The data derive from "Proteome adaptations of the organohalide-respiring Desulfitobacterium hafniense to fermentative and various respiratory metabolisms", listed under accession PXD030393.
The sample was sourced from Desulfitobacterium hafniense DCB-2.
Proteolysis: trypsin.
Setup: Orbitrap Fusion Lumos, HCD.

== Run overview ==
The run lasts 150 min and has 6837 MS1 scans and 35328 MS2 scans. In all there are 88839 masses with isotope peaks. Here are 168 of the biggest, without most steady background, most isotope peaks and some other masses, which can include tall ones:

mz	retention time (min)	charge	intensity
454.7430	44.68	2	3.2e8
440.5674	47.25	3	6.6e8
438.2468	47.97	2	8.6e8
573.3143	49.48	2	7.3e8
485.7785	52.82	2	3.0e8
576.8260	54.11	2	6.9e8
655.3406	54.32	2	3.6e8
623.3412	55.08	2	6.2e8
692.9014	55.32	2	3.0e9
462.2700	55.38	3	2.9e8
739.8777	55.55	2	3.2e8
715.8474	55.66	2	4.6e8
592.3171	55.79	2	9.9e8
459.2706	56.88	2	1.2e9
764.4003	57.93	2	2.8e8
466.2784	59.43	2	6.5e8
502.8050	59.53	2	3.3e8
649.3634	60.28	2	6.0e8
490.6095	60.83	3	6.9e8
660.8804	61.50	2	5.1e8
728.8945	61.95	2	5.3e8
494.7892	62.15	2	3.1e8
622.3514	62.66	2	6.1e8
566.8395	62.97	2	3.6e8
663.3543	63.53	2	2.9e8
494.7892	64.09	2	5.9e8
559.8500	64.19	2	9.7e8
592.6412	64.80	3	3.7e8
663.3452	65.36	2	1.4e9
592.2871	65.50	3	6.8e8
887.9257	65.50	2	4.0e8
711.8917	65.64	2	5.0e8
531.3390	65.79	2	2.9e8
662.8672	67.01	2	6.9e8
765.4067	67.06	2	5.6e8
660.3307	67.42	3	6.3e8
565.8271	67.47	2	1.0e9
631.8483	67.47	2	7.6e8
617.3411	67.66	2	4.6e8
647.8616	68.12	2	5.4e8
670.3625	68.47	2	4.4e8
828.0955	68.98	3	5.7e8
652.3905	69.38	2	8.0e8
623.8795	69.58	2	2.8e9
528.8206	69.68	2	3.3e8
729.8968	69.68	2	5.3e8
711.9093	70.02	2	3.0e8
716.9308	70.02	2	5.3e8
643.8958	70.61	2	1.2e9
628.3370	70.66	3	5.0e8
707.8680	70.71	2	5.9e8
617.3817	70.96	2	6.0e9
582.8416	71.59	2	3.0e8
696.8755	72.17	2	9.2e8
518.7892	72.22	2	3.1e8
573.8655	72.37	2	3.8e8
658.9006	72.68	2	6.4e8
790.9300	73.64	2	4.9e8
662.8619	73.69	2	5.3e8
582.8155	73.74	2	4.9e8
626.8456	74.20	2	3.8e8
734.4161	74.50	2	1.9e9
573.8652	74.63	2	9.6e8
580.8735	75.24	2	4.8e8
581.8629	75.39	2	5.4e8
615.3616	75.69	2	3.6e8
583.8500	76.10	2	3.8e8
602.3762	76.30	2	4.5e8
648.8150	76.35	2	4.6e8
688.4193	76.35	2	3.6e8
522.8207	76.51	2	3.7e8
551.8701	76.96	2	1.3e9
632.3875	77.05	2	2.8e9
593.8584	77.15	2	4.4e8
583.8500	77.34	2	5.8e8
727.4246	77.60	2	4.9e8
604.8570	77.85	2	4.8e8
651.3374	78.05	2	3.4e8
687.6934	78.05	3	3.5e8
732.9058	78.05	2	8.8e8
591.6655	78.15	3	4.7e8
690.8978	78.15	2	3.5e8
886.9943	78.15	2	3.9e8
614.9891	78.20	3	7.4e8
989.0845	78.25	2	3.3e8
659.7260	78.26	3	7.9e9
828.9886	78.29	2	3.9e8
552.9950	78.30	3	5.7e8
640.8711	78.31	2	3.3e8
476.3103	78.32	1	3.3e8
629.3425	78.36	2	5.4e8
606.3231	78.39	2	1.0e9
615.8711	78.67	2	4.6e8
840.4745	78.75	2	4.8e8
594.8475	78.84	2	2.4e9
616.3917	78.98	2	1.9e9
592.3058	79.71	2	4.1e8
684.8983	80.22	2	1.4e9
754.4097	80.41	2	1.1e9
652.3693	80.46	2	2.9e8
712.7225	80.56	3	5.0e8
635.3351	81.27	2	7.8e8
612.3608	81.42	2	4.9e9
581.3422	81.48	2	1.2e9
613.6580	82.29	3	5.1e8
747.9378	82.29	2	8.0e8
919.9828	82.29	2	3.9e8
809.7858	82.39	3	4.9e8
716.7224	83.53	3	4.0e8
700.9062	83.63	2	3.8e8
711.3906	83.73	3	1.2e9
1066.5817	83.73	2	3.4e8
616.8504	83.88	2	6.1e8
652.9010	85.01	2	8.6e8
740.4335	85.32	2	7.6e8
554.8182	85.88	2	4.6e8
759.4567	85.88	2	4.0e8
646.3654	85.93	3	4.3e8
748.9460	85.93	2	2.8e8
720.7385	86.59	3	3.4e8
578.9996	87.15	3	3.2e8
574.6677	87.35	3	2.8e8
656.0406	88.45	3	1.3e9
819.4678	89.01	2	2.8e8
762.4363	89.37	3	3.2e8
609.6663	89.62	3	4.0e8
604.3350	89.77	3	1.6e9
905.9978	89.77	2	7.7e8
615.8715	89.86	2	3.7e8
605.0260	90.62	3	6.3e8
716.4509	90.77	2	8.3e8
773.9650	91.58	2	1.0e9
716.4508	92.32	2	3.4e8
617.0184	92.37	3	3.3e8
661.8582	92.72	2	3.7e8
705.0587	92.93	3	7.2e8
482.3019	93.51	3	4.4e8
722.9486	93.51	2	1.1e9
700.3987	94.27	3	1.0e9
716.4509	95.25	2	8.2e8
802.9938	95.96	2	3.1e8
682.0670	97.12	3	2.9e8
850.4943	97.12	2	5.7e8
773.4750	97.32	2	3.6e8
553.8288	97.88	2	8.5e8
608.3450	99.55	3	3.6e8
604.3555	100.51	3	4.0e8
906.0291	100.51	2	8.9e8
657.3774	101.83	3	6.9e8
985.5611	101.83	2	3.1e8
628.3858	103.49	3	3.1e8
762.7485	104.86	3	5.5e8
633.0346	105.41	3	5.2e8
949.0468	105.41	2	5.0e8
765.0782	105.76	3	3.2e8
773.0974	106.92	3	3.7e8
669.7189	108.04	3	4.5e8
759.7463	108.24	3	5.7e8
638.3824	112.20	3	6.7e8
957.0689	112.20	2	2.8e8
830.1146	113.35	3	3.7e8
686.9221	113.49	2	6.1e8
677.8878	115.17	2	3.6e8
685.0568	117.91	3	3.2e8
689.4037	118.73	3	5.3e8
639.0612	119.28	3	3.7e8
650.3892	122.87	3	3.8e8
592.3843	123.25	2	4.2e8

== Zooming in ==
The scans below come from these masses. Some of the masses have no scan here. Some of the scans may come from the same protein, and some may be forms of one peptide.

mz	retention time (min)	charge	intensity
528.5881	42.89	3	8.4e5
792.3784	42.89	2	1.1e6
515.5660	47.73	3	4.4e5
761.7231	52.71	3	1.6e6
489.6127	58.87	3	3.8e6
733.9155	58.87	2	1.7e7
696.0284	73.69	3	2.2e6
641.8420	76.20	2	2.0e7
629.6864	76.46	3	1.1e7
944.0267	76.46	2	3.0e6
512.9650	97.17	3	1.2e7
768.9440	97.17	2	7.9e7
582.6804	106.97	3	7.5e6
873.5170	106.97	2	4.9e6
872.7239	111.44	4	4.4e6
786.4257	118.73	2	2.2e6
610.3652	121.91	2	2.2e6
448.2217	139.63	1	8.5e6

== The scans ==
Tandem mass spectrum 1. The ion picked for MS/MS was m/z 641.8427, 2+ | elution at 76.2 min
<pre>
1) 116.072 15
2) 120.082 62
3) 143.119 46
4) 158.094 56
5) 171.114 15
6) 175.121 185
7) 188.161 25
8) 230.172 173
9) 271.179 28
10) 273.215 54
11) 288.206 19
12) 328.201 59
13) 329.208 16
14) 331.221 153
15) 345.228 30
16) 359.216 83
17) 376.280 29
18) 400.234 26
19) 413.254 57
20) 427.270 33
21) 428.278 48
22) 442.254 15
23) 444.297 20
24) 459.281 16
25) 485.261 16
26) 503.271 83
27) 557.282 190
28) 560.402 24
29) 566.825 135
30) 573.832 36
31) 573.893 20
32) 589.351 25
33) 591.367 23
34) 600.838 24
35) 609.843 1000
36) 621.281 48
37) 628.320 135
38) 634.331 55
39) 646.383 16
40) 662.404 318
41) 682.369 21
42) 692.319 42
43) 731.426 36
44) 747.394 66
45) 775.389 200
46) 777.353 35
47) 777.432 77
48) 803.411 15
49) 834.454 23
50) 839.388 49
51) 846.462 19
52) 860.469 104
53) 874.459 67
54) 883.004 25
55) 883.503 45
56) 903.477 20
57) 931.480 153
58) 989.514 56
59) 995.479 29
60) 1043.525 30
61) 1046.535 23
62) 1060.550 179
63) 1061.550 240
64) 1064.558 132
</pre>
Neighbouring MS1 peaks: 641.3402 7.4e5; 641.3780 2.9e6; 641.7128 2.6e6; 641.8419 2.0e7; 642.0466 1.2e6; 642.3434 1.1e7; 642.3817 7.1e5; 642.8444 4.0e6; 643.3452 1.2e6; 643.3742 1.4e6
What each peak is: 175.121 -> y1 +R, 288.206 -> y2 +I, 345.228 -> y3 +G, 444.297 -> y4 +V, 591.367 -> y5 +F, 662.404 -> y6 +A, 777.432 -> y7 +D, 359.216 -> b1 +[TMT6plex]-E, 621.281 -> b3 +M[Oxidation]D, 692.319 -> b4 +A, 839.388 -> b5 +F, 995.479 -> b7 +VG, 158.094 -> y1-17, 271.179 -> y2-17, 328.201 -> y3-17, 427.270 -> y4-17, 860.469 -> y8-64, 442.254 -> b2-64, 557.282 -> b3-64, 628.320 -> b4-64, 775.389 -> b5-64, 874.459 -> b6-64, 931.480 -> b7-64, 331.221 -> a1, 609.843 -> p-64^2+, 120.082 -> imm. F, 230.172 -> intact tag
Peptide matches:
#1 [TMT6plex]-EM[Oxidation]DAFVGIR | firm, 99%
Source protein: Putative aminopeptidase (Dhaf_2391, B8FTI6)

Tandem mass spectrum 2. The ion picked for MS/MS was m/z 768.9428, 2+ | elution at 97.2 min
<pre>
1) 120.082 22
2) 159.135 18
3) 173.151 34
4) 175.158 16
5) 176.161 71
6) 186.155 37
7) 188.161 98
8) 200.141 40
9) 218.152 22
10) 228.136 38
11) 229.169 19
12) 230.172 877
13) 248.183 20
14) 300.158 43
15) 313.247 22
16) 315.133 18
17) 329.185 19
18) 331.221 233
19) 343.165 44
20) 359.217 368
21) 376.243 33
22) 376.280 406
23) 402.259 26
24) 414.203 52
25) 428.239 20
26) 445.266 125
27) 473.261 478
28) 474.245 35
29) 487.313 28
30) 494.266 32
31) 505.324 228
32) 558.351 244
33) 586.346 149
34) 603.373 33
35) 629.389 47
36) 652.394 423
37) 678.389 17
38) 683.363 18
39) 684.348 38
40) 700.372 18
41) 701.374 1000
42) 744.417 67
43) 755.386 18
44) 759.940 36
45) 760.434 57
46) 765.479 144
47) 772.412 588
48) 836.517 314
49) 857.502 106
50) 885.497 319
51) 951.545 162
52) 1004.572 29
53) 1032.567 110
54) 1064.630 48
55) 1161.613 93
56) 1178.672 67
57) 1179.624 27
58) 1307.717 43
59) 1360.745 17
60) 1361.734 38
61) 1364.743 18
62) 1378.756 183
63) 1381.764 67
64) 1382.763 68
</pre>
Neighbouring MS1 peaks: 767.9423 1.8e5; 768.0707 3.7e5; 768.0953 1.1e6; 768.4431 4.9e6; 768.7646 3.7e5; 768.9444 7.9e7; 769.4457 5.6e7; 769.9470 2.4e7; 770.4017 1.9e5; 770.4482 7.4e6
What each peak is: 376.280 -> y1 +K[TMT6plex], 505.324 -> y2 +E, 652.394 -> y3 +F, 765.479 -> y4 +I, 836.517 -> y5 +A, 951.545 -> y6 +D, 1064.630 -> y7 +I, 1178.672 -> y8 +N, 359.217 -> b1 +[TMT6plex]-E, 473.261 -> b2 +N, 586.346 -> b3 +I, 701.374 -> b4 +D, 772.412 -> b5 +A, 885.497 -> b6 +I, 1032.567 -> b7 +F, 1161.613 -> b8 +E, 487.313 -> y2-18, 683.363 -> b4-18, 684.348 -> b4-17, 755.386 -> b5-17, 331.221 -> a1, 445.266 -> a2, 558.351 -> a3, 744.417 -> a5, 857.502 -> a6, 1004.572 -> a7, 759.940 -> p-18^2+, 760.434 -> p-17^2+, 200.141 -> int. NI-28, 228.136 -> int. NI, 300.158 -> int. IDA, 343.165 -> int. NID, 414.203 -> int. NIDA, 120.082 -> imm. F, 230.172 -> intact tag
Peptide matches:
#1 [TMT6plex]-ENIDAIFEK[TMT6plex] | firm, 99%
Source protein: Sporulation protein YtfJ (Dhaf_0908, B8FY84)

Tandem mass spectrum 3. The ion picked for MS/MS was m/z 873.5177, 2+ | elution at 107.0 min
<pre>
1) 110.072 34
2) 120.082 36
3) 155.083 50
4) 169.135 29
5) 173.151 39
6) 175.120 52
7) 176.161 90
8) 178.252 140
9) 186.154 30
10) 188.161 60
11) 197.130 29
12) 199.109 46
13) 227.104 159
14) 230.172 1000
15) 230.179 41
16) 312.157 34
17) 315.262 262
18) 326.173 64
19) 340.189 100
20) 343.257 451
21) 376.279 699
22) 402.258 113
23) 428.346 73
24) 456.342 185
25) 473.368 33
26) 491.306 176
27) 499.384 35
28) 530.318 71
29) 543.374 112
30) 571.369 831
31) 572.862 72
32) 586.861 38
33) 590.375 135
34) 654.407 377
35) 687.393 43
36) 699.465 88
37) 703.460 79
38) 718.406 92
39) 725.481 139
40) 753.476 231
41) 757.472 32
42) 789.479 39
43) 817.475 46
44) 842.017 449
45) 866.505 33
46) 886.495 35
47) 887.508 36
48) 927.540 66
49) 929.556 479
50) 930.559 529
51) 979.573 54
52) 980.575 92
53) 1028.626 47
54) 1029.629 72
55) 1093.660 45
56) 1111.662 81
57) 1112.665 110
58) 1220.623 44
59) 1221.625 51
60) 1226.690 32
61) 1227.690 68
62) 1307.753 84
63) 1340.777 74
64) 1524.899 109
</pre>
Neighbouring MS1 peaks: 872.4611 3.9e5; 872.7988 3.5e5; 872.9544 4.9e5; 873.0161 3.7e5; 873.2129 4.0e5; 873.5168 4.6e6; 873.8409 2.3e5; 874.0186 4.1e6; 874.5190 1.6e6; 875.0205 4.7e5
What each peak is: 376.279 -> y1 +K[TMT6plex], 491.306 -> y2 +D, 590.375 -> y3 +V, 703.460 -> y4 +I, 929.556 -> y6 +PE, 1028.626 -> y7 +V, 343.257 -> b1 +[TMT6plex]-L, 456.342 -> b2 +L, 571.369 -> b3 +D, 718.406 -> b4 +M[Oxidation], 817.475 -> b5 +V, 1111.662 -> y8-64, 1226.690 -> y9-64, 654.407 -> b4-64, 753.476 -> b5-64, 979.573 -> b7-64, 315.262 -> a1, 428.346 -> a2, 543.374 -> a3, 789.479 -> a5, 169.135 -> int. VP-28, 197.130 -> int. VP, 199.109 -> int. PE-28, 227.104 -> int. PE, 326.173 -> int. VPE, 340.189 -> int. PEI, 230.172 -> intact tag, 930.559 -> y6 13C, 1112.665 -> y8-64 13C
Peptide matches:
#1 [TMT6plex]-LLDM[Oxidation]VPEIVDK[TMT6plex] | firm, 99%
Source protein: Sporulation protein YtfJ (Dhaf_0908, B8FY84)

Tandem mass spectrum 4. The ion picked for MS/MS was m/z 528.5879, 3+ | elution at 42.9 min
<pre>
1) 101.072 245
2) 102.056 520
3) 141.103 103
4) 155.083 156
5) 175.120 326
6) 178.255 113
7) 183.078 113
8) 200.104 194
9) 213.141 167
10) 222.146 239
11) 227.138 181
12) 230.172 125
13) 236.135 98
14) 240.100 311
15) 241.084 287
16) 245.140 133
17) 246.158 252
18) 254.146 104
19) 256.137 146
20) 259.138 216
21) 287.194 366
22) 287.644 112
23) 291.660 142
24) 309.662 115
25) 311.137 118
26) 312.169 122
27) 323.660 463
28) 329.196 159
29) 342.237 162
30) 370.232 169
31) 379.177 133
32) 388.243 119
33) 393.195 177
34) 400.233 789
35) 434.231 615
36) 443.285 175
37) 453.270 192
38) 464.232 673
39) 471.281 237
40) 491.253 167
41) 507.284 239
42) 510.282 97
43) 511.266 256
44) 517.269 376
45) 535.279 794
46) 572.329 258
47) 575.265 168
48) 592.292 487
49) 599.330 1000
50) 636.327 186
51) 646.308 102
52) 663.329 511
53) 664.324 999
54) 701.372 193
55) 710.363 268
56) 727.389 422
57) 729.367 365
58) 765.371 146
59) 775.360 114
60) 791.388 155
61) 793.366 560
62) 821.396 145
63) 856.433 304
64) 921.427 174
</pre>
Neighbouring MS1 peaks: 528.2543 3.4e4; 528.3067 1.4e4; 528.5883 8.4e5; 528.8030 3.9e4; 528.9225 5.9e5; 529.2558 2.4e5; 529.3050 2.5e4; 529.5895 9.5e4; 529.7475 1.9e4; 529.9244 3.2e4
What each peak is: 175.120 -> y1 +R, 246.158 -> y2 +A, 393.195 -> y3 +M[Oxidation], 464.232 -> y4 +A, 592.292 -> y5 +Q, 663.329 -> y6 +A, 791.388 -> y7 +Q, 287.194 -> b1 +[TMT6plex]-G, 434.231 -> b2 +M[Oxidation], 535.279 -> b3 +T, 664.324 -> b4 +E, 793.366 -> b5 +E, 921.427 -> b6 +Q, 329.196 -> y3-64, 400.233 -> y4-64, 575.265 -> y5-17, 599.330 -> y6-64, 727.389 -> y7-64, 856.433 -> y8-64, 370.232 -> b2-64, 471.281 -> b3-64, 517.269 -> b3-18, 646.308 -> b4-18, 729.367 -> b5-64, 775.360 -> b5-18, 507.284 -> a3, 636.327 -> a4, 765.371 -> a5, 200.104 -> int. QA, 101.072 -> imm. Q, 102.056 -> imm. E, 230.172 -> intact tag
Peptide matches:
#1 [TMT6plex]-GM[Oxidation]TEEQAQAM[Oxidation]AR | firm, 99%
Source protein: Putative aminopeptidase (Dhaf_2391, B8FTI6)

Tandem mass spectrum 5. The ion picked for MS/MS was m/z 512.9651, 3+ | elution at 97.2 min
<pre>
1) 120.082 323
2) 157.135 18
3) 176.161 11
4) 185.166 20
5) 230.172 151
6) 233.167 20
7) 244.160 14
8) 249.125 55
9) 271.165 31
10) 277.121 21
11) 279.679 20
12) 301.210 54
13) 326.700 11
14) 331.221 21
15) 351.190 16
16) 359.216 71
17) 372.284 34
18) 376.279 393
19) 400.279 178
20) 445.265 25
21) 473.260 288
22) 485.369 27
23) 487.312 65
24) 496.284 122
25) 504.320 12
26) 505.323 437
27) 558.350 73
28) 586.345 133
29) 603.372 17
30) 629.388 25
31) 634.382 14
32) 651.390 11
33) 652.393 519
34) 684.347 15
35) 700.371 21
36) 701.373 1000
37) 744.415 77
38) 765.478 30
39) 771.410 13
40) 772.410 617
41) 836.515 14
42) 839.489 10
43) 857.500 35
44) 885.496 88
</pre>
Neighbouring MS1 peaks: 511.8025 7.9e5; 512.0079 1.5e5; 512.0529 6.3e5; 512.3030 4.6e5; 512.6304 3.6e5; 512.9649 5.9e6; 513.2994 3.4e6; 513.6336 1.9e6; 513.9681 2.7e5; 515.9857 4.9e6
The same neutral mass as scan 2, at another charge and at about the same time. The peaks in common include scan 2's b4, b5, b6, y1, y2, y3, y4 and y5.
What each peak is: 376.279 -> y1 +K[TMT6plex], 505.323 -> y2 +E, 652.393 -> y3 +F, 326.700 -> y3^2+, 765.478 -> y4 +I, 836.515 -> y5 +A, 359.216 -> b1 +[TMT6plex]-E, 473.260 -> b2 +N, 586.345 -> b3 +I, 701.373 -> b4 +D, 772.410 -> b5 +A, 885.496 -> b6 +I, 487.312 -> y2-18, 244.160 -> y2-18^2+, 634.382 -> y3-18, 684.347 -> b4-17, 331.221 -> a1, 445.265 -> a2, 558.350 -> a3, 744.415 -> a5, 857.500 -> a6, 249.125 -> int. FE-28, 277.121 -> int. FE, 120.082 -> imm. F, 230.172 -> intact tag
Peptide matches:
#1 [TMT6plex]-ENIDAIFEK[TMT6plex] | firm, 99%
Source protein: Sporulation protein YtfJ (Dhaf_0908, B8FY84)

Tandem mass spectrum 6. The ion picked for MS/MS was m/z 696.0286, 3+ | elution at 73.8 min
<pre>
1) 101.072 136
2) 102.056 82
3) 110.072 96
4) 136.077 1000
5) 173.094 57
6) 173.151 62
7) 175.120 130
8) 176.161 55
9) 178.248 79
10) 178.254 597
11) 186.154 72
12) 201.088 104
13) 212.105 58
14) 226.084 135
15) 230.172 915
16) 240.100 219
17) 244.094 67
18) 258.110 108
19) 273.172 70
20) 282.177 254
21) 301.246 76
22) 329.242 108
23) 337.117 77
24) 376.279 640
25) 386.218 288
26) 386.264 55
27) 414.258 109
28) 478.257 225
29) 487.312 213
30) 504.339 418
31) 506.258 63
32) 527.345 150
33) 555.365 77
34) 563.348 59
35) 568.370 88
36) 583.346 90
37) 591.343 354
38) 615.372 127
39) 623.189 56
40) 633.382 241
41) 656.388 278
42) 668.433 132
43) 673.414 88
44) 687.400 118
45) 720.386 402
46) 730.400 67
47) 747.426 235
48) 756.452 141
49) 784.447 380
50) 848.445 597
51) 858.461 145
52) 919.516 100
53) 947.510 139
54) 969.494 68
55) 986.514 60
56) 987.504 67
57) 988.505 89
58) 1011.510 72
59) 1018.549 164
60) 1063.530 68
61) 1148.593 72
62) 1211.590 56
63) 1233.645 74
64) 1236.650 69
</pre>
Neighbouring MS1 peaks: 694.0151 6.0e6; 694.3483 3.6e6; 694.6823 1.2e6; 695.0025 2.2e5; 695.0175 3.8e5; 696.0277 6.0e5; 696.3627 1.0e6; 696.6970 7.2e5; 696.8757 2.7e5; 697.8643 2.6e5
What each peak is: 376.279 -> y1 +K[TMT6plex], 504.339 -> y2 +Q, 633.382 -> y3 +E, 747.426 -> y4 +N, 478.257 -> b2 +[TMT6plex]-M[Oxidation]T, 591.343 -> b3 +I, 720.386 -> b4 +E, 848.445 -> b5 +Q, 1011.510 -> b6 +Y, 1211.590 -> b8 +AE, 487.312 -> y2-17, 615.372 -> y3-18, 730.400 -> y4-17, 858.461 -> y5-17, 986.514 -> y6-18, 987.504 -> y6-17, 414.258 -> b2-64, 527.345 -> b3-64, 656.388 -> b4-64, 784.447 -> b5-64, 947.510 -> b6-64, 1018.549 -> b7-64, 563.348 -> a3, 173.094 -> int. AE-28, 201.088 -> int. AE, 226.084 -> int. NE-18, 240.100 -> int. EQ-18, 244.094 -> int. NE, 258.110 -> int. EQ, 101.072 -> imm. Q, 102.056 -> imm. E, 136.077 -> imm. Y, 230.172 -> intact tag
Peptide matches:
#1 [TMT6plex]-M[Oxidation]TIEQYAEQNEQK[TMT6plex] | firm, 99%
Source protein: Prokaryotic membrane lipoprotein lipid attachment site profile (Dhaf_3681, B8FR11)

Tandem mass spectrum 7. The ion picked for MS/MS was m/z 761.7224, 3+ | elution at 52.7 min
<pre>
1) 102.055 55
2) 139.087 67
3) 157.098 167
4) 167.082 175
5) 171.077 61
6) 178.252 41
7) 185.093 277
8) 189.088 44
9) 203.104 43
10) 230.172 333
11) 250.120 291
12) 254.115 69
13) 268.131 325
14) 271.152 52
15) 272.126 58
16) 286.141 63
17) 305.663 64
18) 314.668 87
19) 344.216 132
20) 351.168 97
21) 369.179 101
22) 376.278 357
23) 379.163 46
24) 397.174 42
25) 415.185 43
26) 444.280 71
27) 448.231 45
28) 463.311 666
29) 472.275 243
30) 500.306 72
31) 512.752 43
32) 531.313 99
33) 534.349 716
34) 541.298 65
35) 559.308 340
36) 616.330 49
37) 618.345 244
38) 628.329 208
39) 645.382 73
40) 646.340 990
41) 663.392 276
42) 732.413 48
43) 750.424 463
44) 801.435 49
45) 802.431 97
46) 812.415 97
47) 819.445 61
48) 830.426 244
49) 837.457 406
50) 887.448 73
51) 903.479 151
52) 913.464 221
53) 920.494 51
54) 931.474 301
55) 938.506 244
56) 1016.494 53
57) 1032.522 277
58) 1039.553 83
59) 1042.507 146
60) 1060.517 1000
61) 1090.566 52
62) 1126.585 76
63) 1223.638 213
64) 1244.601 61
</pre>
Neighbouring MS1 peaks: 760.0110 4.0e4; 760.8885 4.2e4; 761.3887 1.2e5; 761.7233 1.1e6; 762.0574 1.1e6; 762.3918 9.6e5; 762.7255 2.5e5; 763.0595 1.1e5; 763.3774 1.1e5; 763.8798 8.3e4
What each peak is: 376.278 -> y1 +K[TMT6plex], 463.311 -> y2 +S, 534.349 -> y3 +A, 663.392 -> y4 +E, 750.424 -> y5 +S, 837.457 -> y6 +S, 938.506 -> y7 +T, 1039.553 -> y8 +T, 1126.585 -> y9 +S, 1223.638 -> y10 +P, 344.216 -> b1 +[TMT6plex]-N, 472.275 -> b2 +Q, 559.308 -> b3 +S, 646.340 -> b4 +S, 830.426 -> b6 +PS, 931.474 -> b7 +T, 1060.517 -> b8 +E, 1244.601 -> b10 +PS, 645.382 -> y4-18, 732.413 -> y5-18, 819.445 -> y6-18, 920.494 -> y7-18, 541.298 -> b3-18, 628.329 -> b4-18, 812.415 -> b6-18, 913.464 -> b7-18, 1042.507 -> b8-18, 444.280 -> a2, 531.313 -> a3, 618.345 -> a4, 802.431 -> a6, 903.479 -> a7, 1032.522 -> a8, 157.098 -> int. SP-28, 167.082 -> int. SP-18, 171.077 -> int. ST-18, 185.093 -> int. SP, 189.088 -> int. ST, 203.104 -> int. TT, 254.115 -> int. SSP-18, 268.131 -> int. PST-18, 272.126 -> int. SSP, 286.141 -> int. PST, 415.185 -> int. PSTE, 102.055 -> imm. E, 230.172 -> intact tag
Peptide matches:
#1 [TMT6plex]-NQSSPSTEPSTTSSEASK[TMT6plex] | firm, 99%
Source protein: Inner-membrane translocator (Dhaf_2257, B8FSS7)

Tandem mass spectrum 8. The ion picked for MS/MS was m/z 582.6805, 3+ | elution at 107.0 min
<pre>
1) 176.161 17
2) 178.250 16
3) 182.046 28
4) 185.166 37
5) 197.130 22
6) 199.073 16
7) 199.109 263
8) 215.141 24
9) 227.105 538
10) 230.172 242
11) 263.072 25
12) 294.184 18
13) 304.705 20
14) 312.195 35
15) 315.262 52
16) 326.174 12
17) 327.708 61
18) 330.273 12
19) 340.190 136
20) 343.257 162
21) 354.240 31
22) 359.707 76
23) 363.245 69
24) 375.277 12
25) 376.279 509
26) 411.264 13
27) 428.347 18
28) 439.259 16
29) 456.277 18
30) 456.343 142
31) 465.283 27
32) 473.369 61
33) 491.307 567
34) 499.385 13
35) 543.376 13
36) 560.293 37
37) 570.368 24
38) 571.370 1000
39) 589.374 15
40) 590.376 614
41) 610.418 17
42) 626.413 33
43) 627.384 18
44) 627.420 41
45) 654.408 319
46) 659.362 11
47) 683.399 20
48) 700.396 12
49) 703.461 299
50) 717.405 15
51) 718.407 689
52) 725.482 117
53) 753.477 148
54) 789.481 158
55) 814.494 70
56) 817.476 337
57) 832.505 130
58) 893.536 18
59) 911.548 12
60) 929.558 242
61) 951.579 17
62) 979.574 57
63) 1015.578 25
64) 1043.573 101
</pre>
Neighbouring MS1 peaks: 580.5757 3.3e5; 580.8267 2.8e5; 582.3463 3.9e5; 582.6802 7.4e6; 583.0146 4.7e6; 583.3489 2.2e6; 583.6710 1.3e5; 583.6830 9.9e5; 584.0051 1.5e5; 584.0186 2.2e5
Same neutral mass as scan 3, in a different charge state and at about the same time. Recurring here: that scan's b3, b4, b5, y1, y2, y3, y4 and y6.
What each peak is: 376.279 -> y1 +K[TMT6plex], 491.307 -> y2 +D, 590.376 -> y3 +V, 703.461 -> y4 +I, 832.505 -> y5 +E, 929.558 -> y6 +P, 465.283 -> y6^2+, 343.257 -> b1 +[TMT6plex]-L, 456.343 -> b2 +L, 571.370 -> b3 +D, 718.407 -> b4 +M[Oxidation], 817.476 -> b5 +V, 1043.573 -> b7 +PE, 814.494 -> y5-18, 911.548 -> y6-18, 456.277 -> y6-18^2+, 654.408 -> b4-64, 700.396 -> b4-18, 753.477 -> b5-64, 979.574 -> b7-64, 315.262 -> a1, 428.347 -> a2, 543.376 -> a3, 789.481 -> a5, 1015.578 -> a7, 197.130 -> int. VP, 199.109 -> int. PE-28, 227.105 -> int. PE, 263.072 -> int. DM[Oxidation], 326.174 -> int. VPE, 340.190 -> int. PEI, 439.259 -> int. VPEI, 230.172 -> intact tag
Peptide matches:
#1 [TMT6plex]-LLDM[Oxidation]VPEIVDK[TMT6plex] | firm, 99%
Source protein: Sporulation protein YtfJ (Dhaf_0908, B8FY84)

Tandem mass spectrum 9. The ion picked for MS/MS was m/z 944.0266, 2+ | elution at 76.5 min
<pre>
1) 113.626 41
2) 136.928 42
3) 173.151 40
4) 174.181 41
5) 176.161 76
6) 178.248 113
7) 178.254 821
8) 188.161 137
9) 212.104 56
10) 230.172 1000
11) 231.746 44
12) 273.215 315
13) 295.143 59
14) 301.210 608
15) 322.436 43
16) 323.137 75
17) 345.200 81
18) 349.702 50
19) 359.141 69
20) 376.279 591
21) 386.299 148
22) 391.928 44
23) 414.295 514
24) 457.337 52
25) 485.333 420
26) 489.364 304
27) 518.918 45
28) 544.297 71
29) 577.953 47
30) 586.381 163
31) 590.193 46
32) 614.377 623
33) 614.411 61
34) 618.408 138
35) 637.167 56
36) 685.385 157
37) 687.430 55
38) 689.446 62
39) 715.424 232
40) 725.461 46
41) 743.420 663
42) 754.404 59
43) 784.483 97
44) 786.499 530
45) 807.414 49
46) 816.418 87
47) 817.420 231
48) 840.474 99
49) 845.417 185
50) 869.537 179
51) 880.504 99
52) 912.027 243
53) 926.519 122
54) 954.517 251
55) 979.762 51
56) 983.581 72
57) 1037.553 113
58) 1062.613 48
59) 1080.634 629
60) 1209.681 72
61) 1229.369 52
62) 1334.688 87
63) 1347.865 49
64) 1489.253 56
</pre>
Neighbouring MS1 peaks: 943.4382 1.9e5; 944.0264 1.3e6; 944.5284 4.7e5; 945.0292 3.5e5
What each peak is: 376.279 -> y1 +K[TMT6plex], 489.364 -> y2 +I, 618.408 -> y3 +E, 689.446 -> y4 +A, 786.499 -> y5 +P, 301.210 -> b1 +[TMT6plex]-A, 414.295 -> b2 +L, 485.333 -> b3 +A, 614.377 -> b4 +E, 743.420 -> b5 +E, 840.474 -> b6 +P, 954.517 -> b7 +N, 869.537 -> y6-64, 983.581 -> y7-64, 1080.634 -> y8-64, 1209.681 -> y9-64, 1037.553 -> b8-64, 1334.688 -> b11-64, 273.215 -> a1, 386.299 -> a2, 457.337 -> a3, 586.381 -> a4, 715.424 -> a5, 926.519 -> a7, 912.027 -> p-64^2+, 212.104 -> int. PN, 359.141 -> int. PNM[Oxidation], 230.172 -> intact tag
Peptide matches:
#1 [TMT6plex]-ALAEEPNM[Oxidation]PAEIK[TMT6plex] | firm, 99%
Source protein: Prokaryotic membrane lipoprotein lipid attachment site profile (Dhaf_3681, B8FR11)

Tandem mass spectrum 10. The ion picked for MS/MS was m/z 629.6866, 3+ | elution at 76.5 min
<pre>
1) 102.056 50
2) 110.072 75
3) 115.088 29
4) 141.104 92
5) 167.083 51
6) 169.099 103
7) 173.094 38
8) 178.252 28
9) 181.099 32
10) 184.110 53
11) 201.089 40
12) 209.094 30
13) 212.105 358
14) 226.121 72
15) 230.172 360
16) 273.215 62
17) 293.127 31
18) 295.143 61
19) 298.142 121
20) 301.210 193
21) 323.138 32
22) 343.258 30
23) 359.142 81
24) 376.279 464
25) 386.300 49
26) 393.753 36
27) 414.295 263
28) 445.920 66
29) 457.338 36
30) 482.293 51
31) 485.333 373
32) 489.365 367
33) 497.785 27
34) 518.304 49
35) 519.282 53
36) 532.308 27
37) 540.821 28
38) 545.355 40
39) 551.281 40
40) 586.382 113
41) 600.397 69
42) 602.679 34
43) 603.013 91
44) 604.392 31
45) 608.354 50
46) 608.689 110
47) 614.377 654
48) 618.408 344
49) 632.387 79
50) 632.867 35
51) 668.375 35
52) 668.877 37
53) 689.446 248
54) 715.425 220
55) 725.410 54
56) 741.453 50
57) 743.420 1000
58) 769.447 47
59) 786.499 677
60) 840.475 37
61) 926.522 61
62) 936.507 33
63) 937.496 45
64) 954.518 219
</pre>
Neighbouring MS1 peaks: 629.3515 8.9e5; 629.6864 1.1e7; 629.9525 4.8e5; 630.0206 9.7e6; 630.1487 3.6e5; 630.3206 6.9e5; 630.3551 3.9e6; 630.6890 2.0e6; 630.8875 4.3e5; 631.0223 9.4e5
Same neutral mass as scan 9, at another charge and at about the same time. Recurring here: that scan's b5, b6, b7, y1, y2, y3, y4 and y5.
What each peak is: 376.279 -> y1 +K[TMT6plex], 489.365 -> y2 +I, 618.408 -> y3 +E, 689.446 -> y4 +A, 786.499 -> y5 +P, 393.753 -> y5^2+, 301.210 -> b1 +[TMT6plex]-A, 414.295 -> b2 +L, 485.333 -> b3 +A, 614.377 -> b4 +E, 743.420 -> b5 +E, 840.475 -> b6 +P, 954.518 -> b7 +N, 600.397 -> y3-18, 725.410 -> b5-18, 936.507 -> b7-18, 937.496 -> b7-17, 273.215 -> a1, 386.300 -> a2, 457.338 -> a3, 586.382 -> a4, 715.425 -> a5, 926.522 -> a7, 608.354 -> p-64^3+, 141.104 -> int. PA-28, 169.099 -> int. PA, 173.094 -> int. AE-28, 184.110 -> int. PN-28, 201.089 -> int. AE, 212.105 -> int. PN, 298.142 -> int. PAE, 359.142 -> int. PNM[Oxidation], 102.056 -> imm. E, 230.172 -> intact tag
Peptide matches:
#1 [TMT6plex]-ALAEEPNM[Oxidation]PAEIK[TMT6plex] | firm, 99%
Source protein: Prokaryotic membrane lipoprotein lipid attachment site profile (Dhaf_3681, B8FR11)

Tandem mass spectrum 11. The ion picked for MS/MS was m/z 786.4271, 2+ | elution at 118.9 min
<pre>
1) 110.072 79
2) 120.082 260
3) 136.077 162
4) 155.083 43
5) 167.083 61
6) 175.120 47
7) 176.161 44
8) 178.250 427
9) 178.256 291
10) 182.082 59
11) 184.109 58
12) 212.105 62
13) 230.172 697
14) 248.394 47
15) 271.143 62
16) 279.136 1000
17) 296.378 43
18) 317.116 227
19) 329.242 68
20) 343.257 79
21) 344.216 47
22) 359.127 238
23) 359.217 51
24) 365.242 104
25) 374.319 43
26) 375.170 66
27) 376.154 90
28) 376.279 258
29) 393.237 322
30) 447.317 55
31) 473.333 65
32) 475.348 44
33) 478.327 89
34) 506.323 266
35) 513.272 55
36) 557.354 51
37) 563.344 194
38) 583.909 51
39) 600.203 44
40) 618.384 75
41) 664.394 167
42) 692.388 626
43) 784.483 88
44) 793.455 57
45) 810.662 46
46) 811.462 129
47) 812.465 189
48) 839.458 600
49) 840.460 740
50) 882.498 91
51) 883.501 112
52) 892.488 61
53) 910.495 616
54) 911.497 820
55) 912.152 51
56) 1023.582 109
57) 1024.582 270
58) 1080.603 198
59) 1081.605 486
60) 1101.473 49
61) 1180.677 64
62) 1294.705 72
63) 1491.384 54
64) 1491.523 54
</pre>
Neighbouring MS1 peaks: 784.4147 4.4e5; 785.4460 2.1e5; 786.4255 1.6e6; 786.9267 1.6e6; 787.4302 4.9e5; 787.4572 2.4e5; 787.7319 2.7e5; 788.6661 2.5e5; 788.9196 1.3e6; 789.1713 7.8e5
What each peak is: 182.082 -> y1 +Y, 279.136 -> y2 +P, 393.237 -> b1 +[TMT6plex]-Y, 506.323 -> b2 +I, 563.344 -> b3 +G, 692.388 -> b4 +E, 839.458 -> b5 +F, 910.495 -> b6 +A, 1023.582 -> b7 +I, 1080.603 -> b8 +G, 375.170 -> y3-18, 376.154 -> y3-17, 892.488 -> b6-18, 365.242 -> a1, 478.327 -> a2, 664.394 -> a4, 811.462 -> a5, 882.498 -> a6, 184.109 -> int. NP-28, 212.105 -> int. NP, 271.143 -> int. GVN, 120.082 -> imm. F, 136.077 -> imm. Y, 230.172 -> intact tag
Peptide matches:
#1 [TMT6plex]-YIGEFAIGVNPY | firm, 99%
Source protein: Putative aminopeptidase (Dhaf_2391, B8FTI6)

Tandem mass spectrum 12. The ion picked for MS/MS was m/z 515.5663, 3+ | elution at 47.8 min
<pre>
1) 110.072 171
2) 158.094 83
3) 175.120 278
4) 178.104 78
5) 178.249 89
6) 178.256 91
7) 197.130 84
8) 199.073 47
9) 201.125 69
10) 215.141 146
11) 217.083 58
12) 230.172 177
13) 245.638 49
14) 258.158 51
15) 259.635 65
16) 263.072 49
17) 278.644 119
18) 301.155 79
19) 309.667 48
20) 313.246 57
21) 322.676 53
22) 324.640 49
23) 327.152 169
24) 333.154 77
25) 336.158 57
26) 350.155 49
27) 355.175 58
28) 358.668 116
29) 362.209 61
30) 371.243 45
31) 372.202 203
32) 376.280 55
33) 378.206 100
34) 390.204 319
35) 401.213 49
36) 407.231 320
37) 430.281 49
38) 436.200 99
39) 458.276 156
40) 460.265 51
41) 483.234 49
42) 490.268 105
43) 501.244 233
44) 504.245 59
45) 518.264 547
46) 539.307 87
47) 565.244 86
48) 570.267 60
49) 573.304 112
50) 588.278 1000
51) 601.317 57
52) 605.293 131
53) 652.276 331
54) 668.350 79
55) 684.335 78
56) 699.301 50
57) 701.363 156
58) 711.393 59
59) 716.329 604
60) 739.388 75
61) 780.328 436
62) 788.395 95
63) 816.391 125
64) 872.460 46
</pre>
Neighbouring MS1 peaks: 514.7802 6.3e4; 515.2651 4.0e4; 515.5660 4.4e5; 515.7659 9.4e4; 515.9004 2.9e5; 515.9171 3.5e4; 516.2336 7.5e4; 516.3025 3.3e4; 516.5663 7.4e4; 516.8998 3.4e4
What each peak is: 175.120 -> y1 +R, 436.200 -> y3 +NM[Oxidation], 565.244 -> y4 +E, 652.276 -> y5 +S, 390.204 -> b1 +[TMT6plex]-C[Carbamidomethyl], 518.264 -> b2 +Q, 780.328 -> b4 +M[Oxidation]D, 158.094 -> y1-17, 258.158 -> y2-64, 372.202 -> y3-64, 501.244 -> y4-64, 588.278 -> y5-64, 701.363 -> y6-64, 816.391 -> y7-64, 716.329 -> b4-64, 362.209 -> a1, 490.268 -> a2, 230.172 -> intact tag
Peptide matches:
#1 [TMT6plex]-C[Carbamidomethyl]QM[Oxidation]DLSENM[Oxidation]R | firm, 99%
Source protein: Prokaryotic membrane lipoprotein lipid attachment site profile (Dhaf_3681, B8FR11)

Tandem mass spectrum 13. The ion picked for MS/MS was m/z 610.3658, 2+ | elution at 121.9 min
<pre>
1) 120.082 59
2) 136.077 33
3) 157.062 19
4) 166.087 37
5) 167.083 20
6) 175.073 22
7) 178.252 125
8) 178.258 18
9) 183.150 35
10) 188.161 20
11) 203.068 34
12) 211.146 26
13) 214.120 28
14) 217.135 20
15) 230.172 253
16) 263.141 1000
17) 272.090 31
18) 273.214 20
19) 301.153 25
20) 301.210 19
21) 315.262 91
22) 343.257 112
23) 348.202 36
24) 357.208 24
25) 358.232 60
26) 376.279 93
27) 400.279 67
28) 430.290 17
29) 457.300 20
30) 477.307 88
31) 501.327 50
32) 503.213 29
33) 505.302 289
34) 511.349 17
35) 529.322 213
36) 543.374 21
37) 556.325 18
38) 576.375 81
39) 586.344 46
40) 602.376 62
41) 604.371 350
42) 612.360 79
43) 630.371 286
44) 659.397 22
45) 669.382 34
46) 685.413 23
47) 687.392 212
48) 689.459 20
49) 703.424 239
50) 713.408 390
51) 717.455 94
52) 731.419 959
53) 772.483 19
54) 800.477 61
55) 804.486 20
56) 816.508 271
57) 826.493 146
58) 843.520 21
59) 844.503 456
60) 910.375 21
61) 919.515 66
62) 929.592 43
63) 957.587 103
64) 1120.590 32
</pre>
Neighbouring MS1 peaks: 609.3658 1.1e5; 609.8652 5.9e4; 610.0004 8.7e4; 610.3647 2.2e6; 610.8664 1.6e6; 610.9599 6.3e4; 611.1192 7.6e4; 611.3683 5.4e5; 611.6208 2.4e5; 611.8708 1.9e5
What each peak is: 166.087 -> y1 +F, 263.141 -> y2 +P, 343.257 -> b1 +[TMT6plex]-I, 400.279 -> b2 +G, 529.322 -> b3 +E, 630.371 -> b4 +T, 731.419 -> b5 +T, 844.503 -> b6 +I, 957.587 -> b7 +I, 612.360 -> b4-18, 713.408 -> b5-18, 826.493 -> b6-18, 315.262 -> a1, 501.327 -> a3, 602.376 -> a4, 703.424 -> a5, 816.508 -> a6, 929.592 -> a7, 183.150 -> int. IP-28, 211.146 -> int. IP, 120.082 -> imm. F, 230.172 -> intact tag
Peptide matches:
#1 [TMT6plex]-IGETTIIPF | firm, 99%
Source protein: Sporulation protein YtfJ (Dhaf_0908, B8FY84)

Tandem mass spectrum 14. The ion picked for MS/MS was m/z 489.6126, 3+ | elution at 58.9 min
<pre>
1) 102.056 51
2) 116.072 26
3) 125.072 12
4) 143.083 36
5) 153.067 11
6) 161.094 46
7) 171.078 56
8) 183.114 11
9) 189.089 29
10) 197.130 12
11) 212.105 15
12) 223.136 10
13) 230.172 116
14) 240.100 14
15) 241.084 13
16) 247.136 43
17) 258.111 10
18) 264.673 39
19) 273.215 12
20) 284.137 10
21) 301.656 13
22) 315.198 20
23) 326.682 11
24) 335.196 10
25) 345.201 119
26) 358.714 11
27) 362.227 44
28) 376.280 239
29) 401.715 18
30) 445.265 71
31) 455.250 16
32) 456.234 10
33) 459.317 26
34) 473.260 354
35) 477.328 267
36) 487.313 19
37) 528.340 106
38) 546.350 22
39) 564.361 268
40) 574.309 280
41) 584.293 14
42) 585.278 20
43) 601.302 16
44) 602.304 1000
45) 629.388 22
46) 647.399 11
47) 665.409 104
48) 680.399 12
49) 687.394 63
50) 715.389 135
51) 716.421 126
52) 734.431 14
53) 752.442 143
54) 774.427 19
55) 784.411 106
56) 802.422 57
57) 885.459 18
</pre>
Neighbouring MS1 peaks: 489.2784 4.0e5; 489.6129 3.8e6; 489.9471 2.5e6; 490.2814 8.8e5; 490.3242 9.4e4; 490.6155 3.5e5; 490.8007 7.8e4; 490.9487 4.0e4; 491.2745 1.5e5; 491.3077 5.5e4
What each peak is: 376.280 -> y1 +K[TMT6plex], 477.328 -> y2 +T, 564.361 -> y3 +S, 665.409 -> y4 +T, 752.442 -> y5 +S, 345.201 -> b1 +[TMT6plex]-D, 473.260 -> b2 +Q, 602.304 -> b3 +E, 715.389 -> b4 +I, 802.422 -> b5 +S, 459.317 -> y2-18, 546.350 -> y3-18, 647.399 -> y4-18, 734.431 -> y5-18, 455.250 -> b2-18, 456.234 -> b2-17, 584.293 -> b3-18, 585.278 -> b3-17, 784.411 -> b5-18, 885.459 -> b6-18, 445.265 -> a2, 574.309 -> a3, 687.394 -> a4, 774.427 -> a5, 161.094 -> int. ST-28, 171.078 -> int. ST-18, 189.089 -> int. ST, 240.100 -> int. QE-18, 258.111 -> int. QE, 102.056 -> imm. E, 230.172 -> intact tag
Peptide matches:
#1 [TMT6plex]-DQEISTSTK[TMT6plex] | firm, 99%
Source protein: Inner-membrane translocator (Dhaf_2257, B8FSS7)

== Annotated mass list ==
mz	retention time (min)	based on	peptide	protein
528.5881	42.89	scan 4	[TMT6plex]-GM[Oxidation]TEEQAQAM[Oxidation]AR	Putative aminopeptidase (B8FTI6)
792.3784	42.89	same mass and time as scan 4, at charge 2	[TMT6plex]-GM[Oxidation]TEEQAQAM[Oxidation]AR	Putative aminopeptidase (B8FTI6)
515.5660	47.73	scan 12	[TMT6plex]-C[Carbamidomethyl]QM[Oxidation]DLSENM[Oxidation]R	Prokaryotic membrane lipoprotein lipid attachment site profile (B8FR11)
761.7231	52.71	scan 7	[TMT6plex]-NQSSPSTEPSTTSSEASK[TMT6plex]	Inner-membrane translocator (B8FSS7)
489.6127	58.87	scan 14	[TMT6plex]-DQEISTSTK[TMT6plex]	Inner-membrane translocator (B8FSS7)
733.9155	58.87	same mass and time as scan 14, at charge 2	[TMT6plex]-DQEISTSTK[TMT6plex]	Inner-membrane translocator (B8FSS7)
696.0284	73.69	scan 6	[TMT6plex]-M[Oxidation]TIEQYAEQNEQK[TMT6plex]	Prokaryotic membrane lipoprotein lipid attachment site profile (B8FR11)
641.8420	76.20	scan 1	[TMT6plex]-EM[Oxidation]DAFVGIR	Putative aminopeptidase (B8FTI6)
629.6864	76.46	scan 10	[TMT6plex]-ALAEEPNM[Oxidation]PAEIK[TMT6plex]	Prokaryotic membrane lipoprotein lipid attachment site profile (B8FR11)
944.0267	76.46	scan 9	[TMT6plex]-ALAEEPNM[Oxidation]PAEIK[TMT6plex]	Prokaryotic membrane lipoprotein lipid attachment site profile (B8FR11)
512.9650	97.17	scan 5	[TMT6plex]-ENIDAIFEK[TMT6plex]	Sporulation protein YtfJ (B8FY84)
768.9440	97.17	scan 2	[TMT6plex]-ENIDAIFEK[TMT6plex]	Sporulation protein YtfJ (B8FY84)
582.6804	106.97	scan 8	[TMT6plex]-LLDM[Oxidation]VPEIVDK[TMT6plex]	Sporulation protein YtfJ (B8FY84)
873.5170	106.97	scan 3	[TMT6plex]-LLDM[Oxidation]VPEIVDK[TMT6plex]	Sporulation protein YtfJ (B8FY84)
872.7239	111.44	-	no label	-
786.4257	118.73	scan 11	[TMT6plex]-YIGEFAIGVNPY	Putative aminopeptidase (B8FTI6)
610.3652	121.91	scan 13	[TMT6plex]-IGETTIIPF	Sporulation protein YtfJ (B8FY84)
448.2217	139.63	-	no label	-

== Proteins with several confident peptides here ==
- Scans 1, 4 and 11: 3 peptides of Putative aminopeptidase (Dhaf_2391, B8FTI6). These scans cover residues 68-79, 87-95 and 278-289 of its 370 residues.
- Scans 2, 3, 5, 8 and 13: 3 peptides of Sporulation protein YtfJ (Dhaf_0908, B8FY84). These scans cover residues 7-15, 32-40 and 100-110 of its 119 residues.
- Scans 6, 9, 10 and 12: 3 peptides of Prokaryotic membrane lipoprotein lipid attachment site profile (Dhaf_3681, B8FR11). These scans cover residues 100-112, 226-235 and 240-252 of its 292 residues.
- Scans 7 and 14: 2 peptides of Inner-membrane translocator (Dhaf_2257, B8FSS7). These scans cover residues 370-387 and 398-406 of its 409 residues.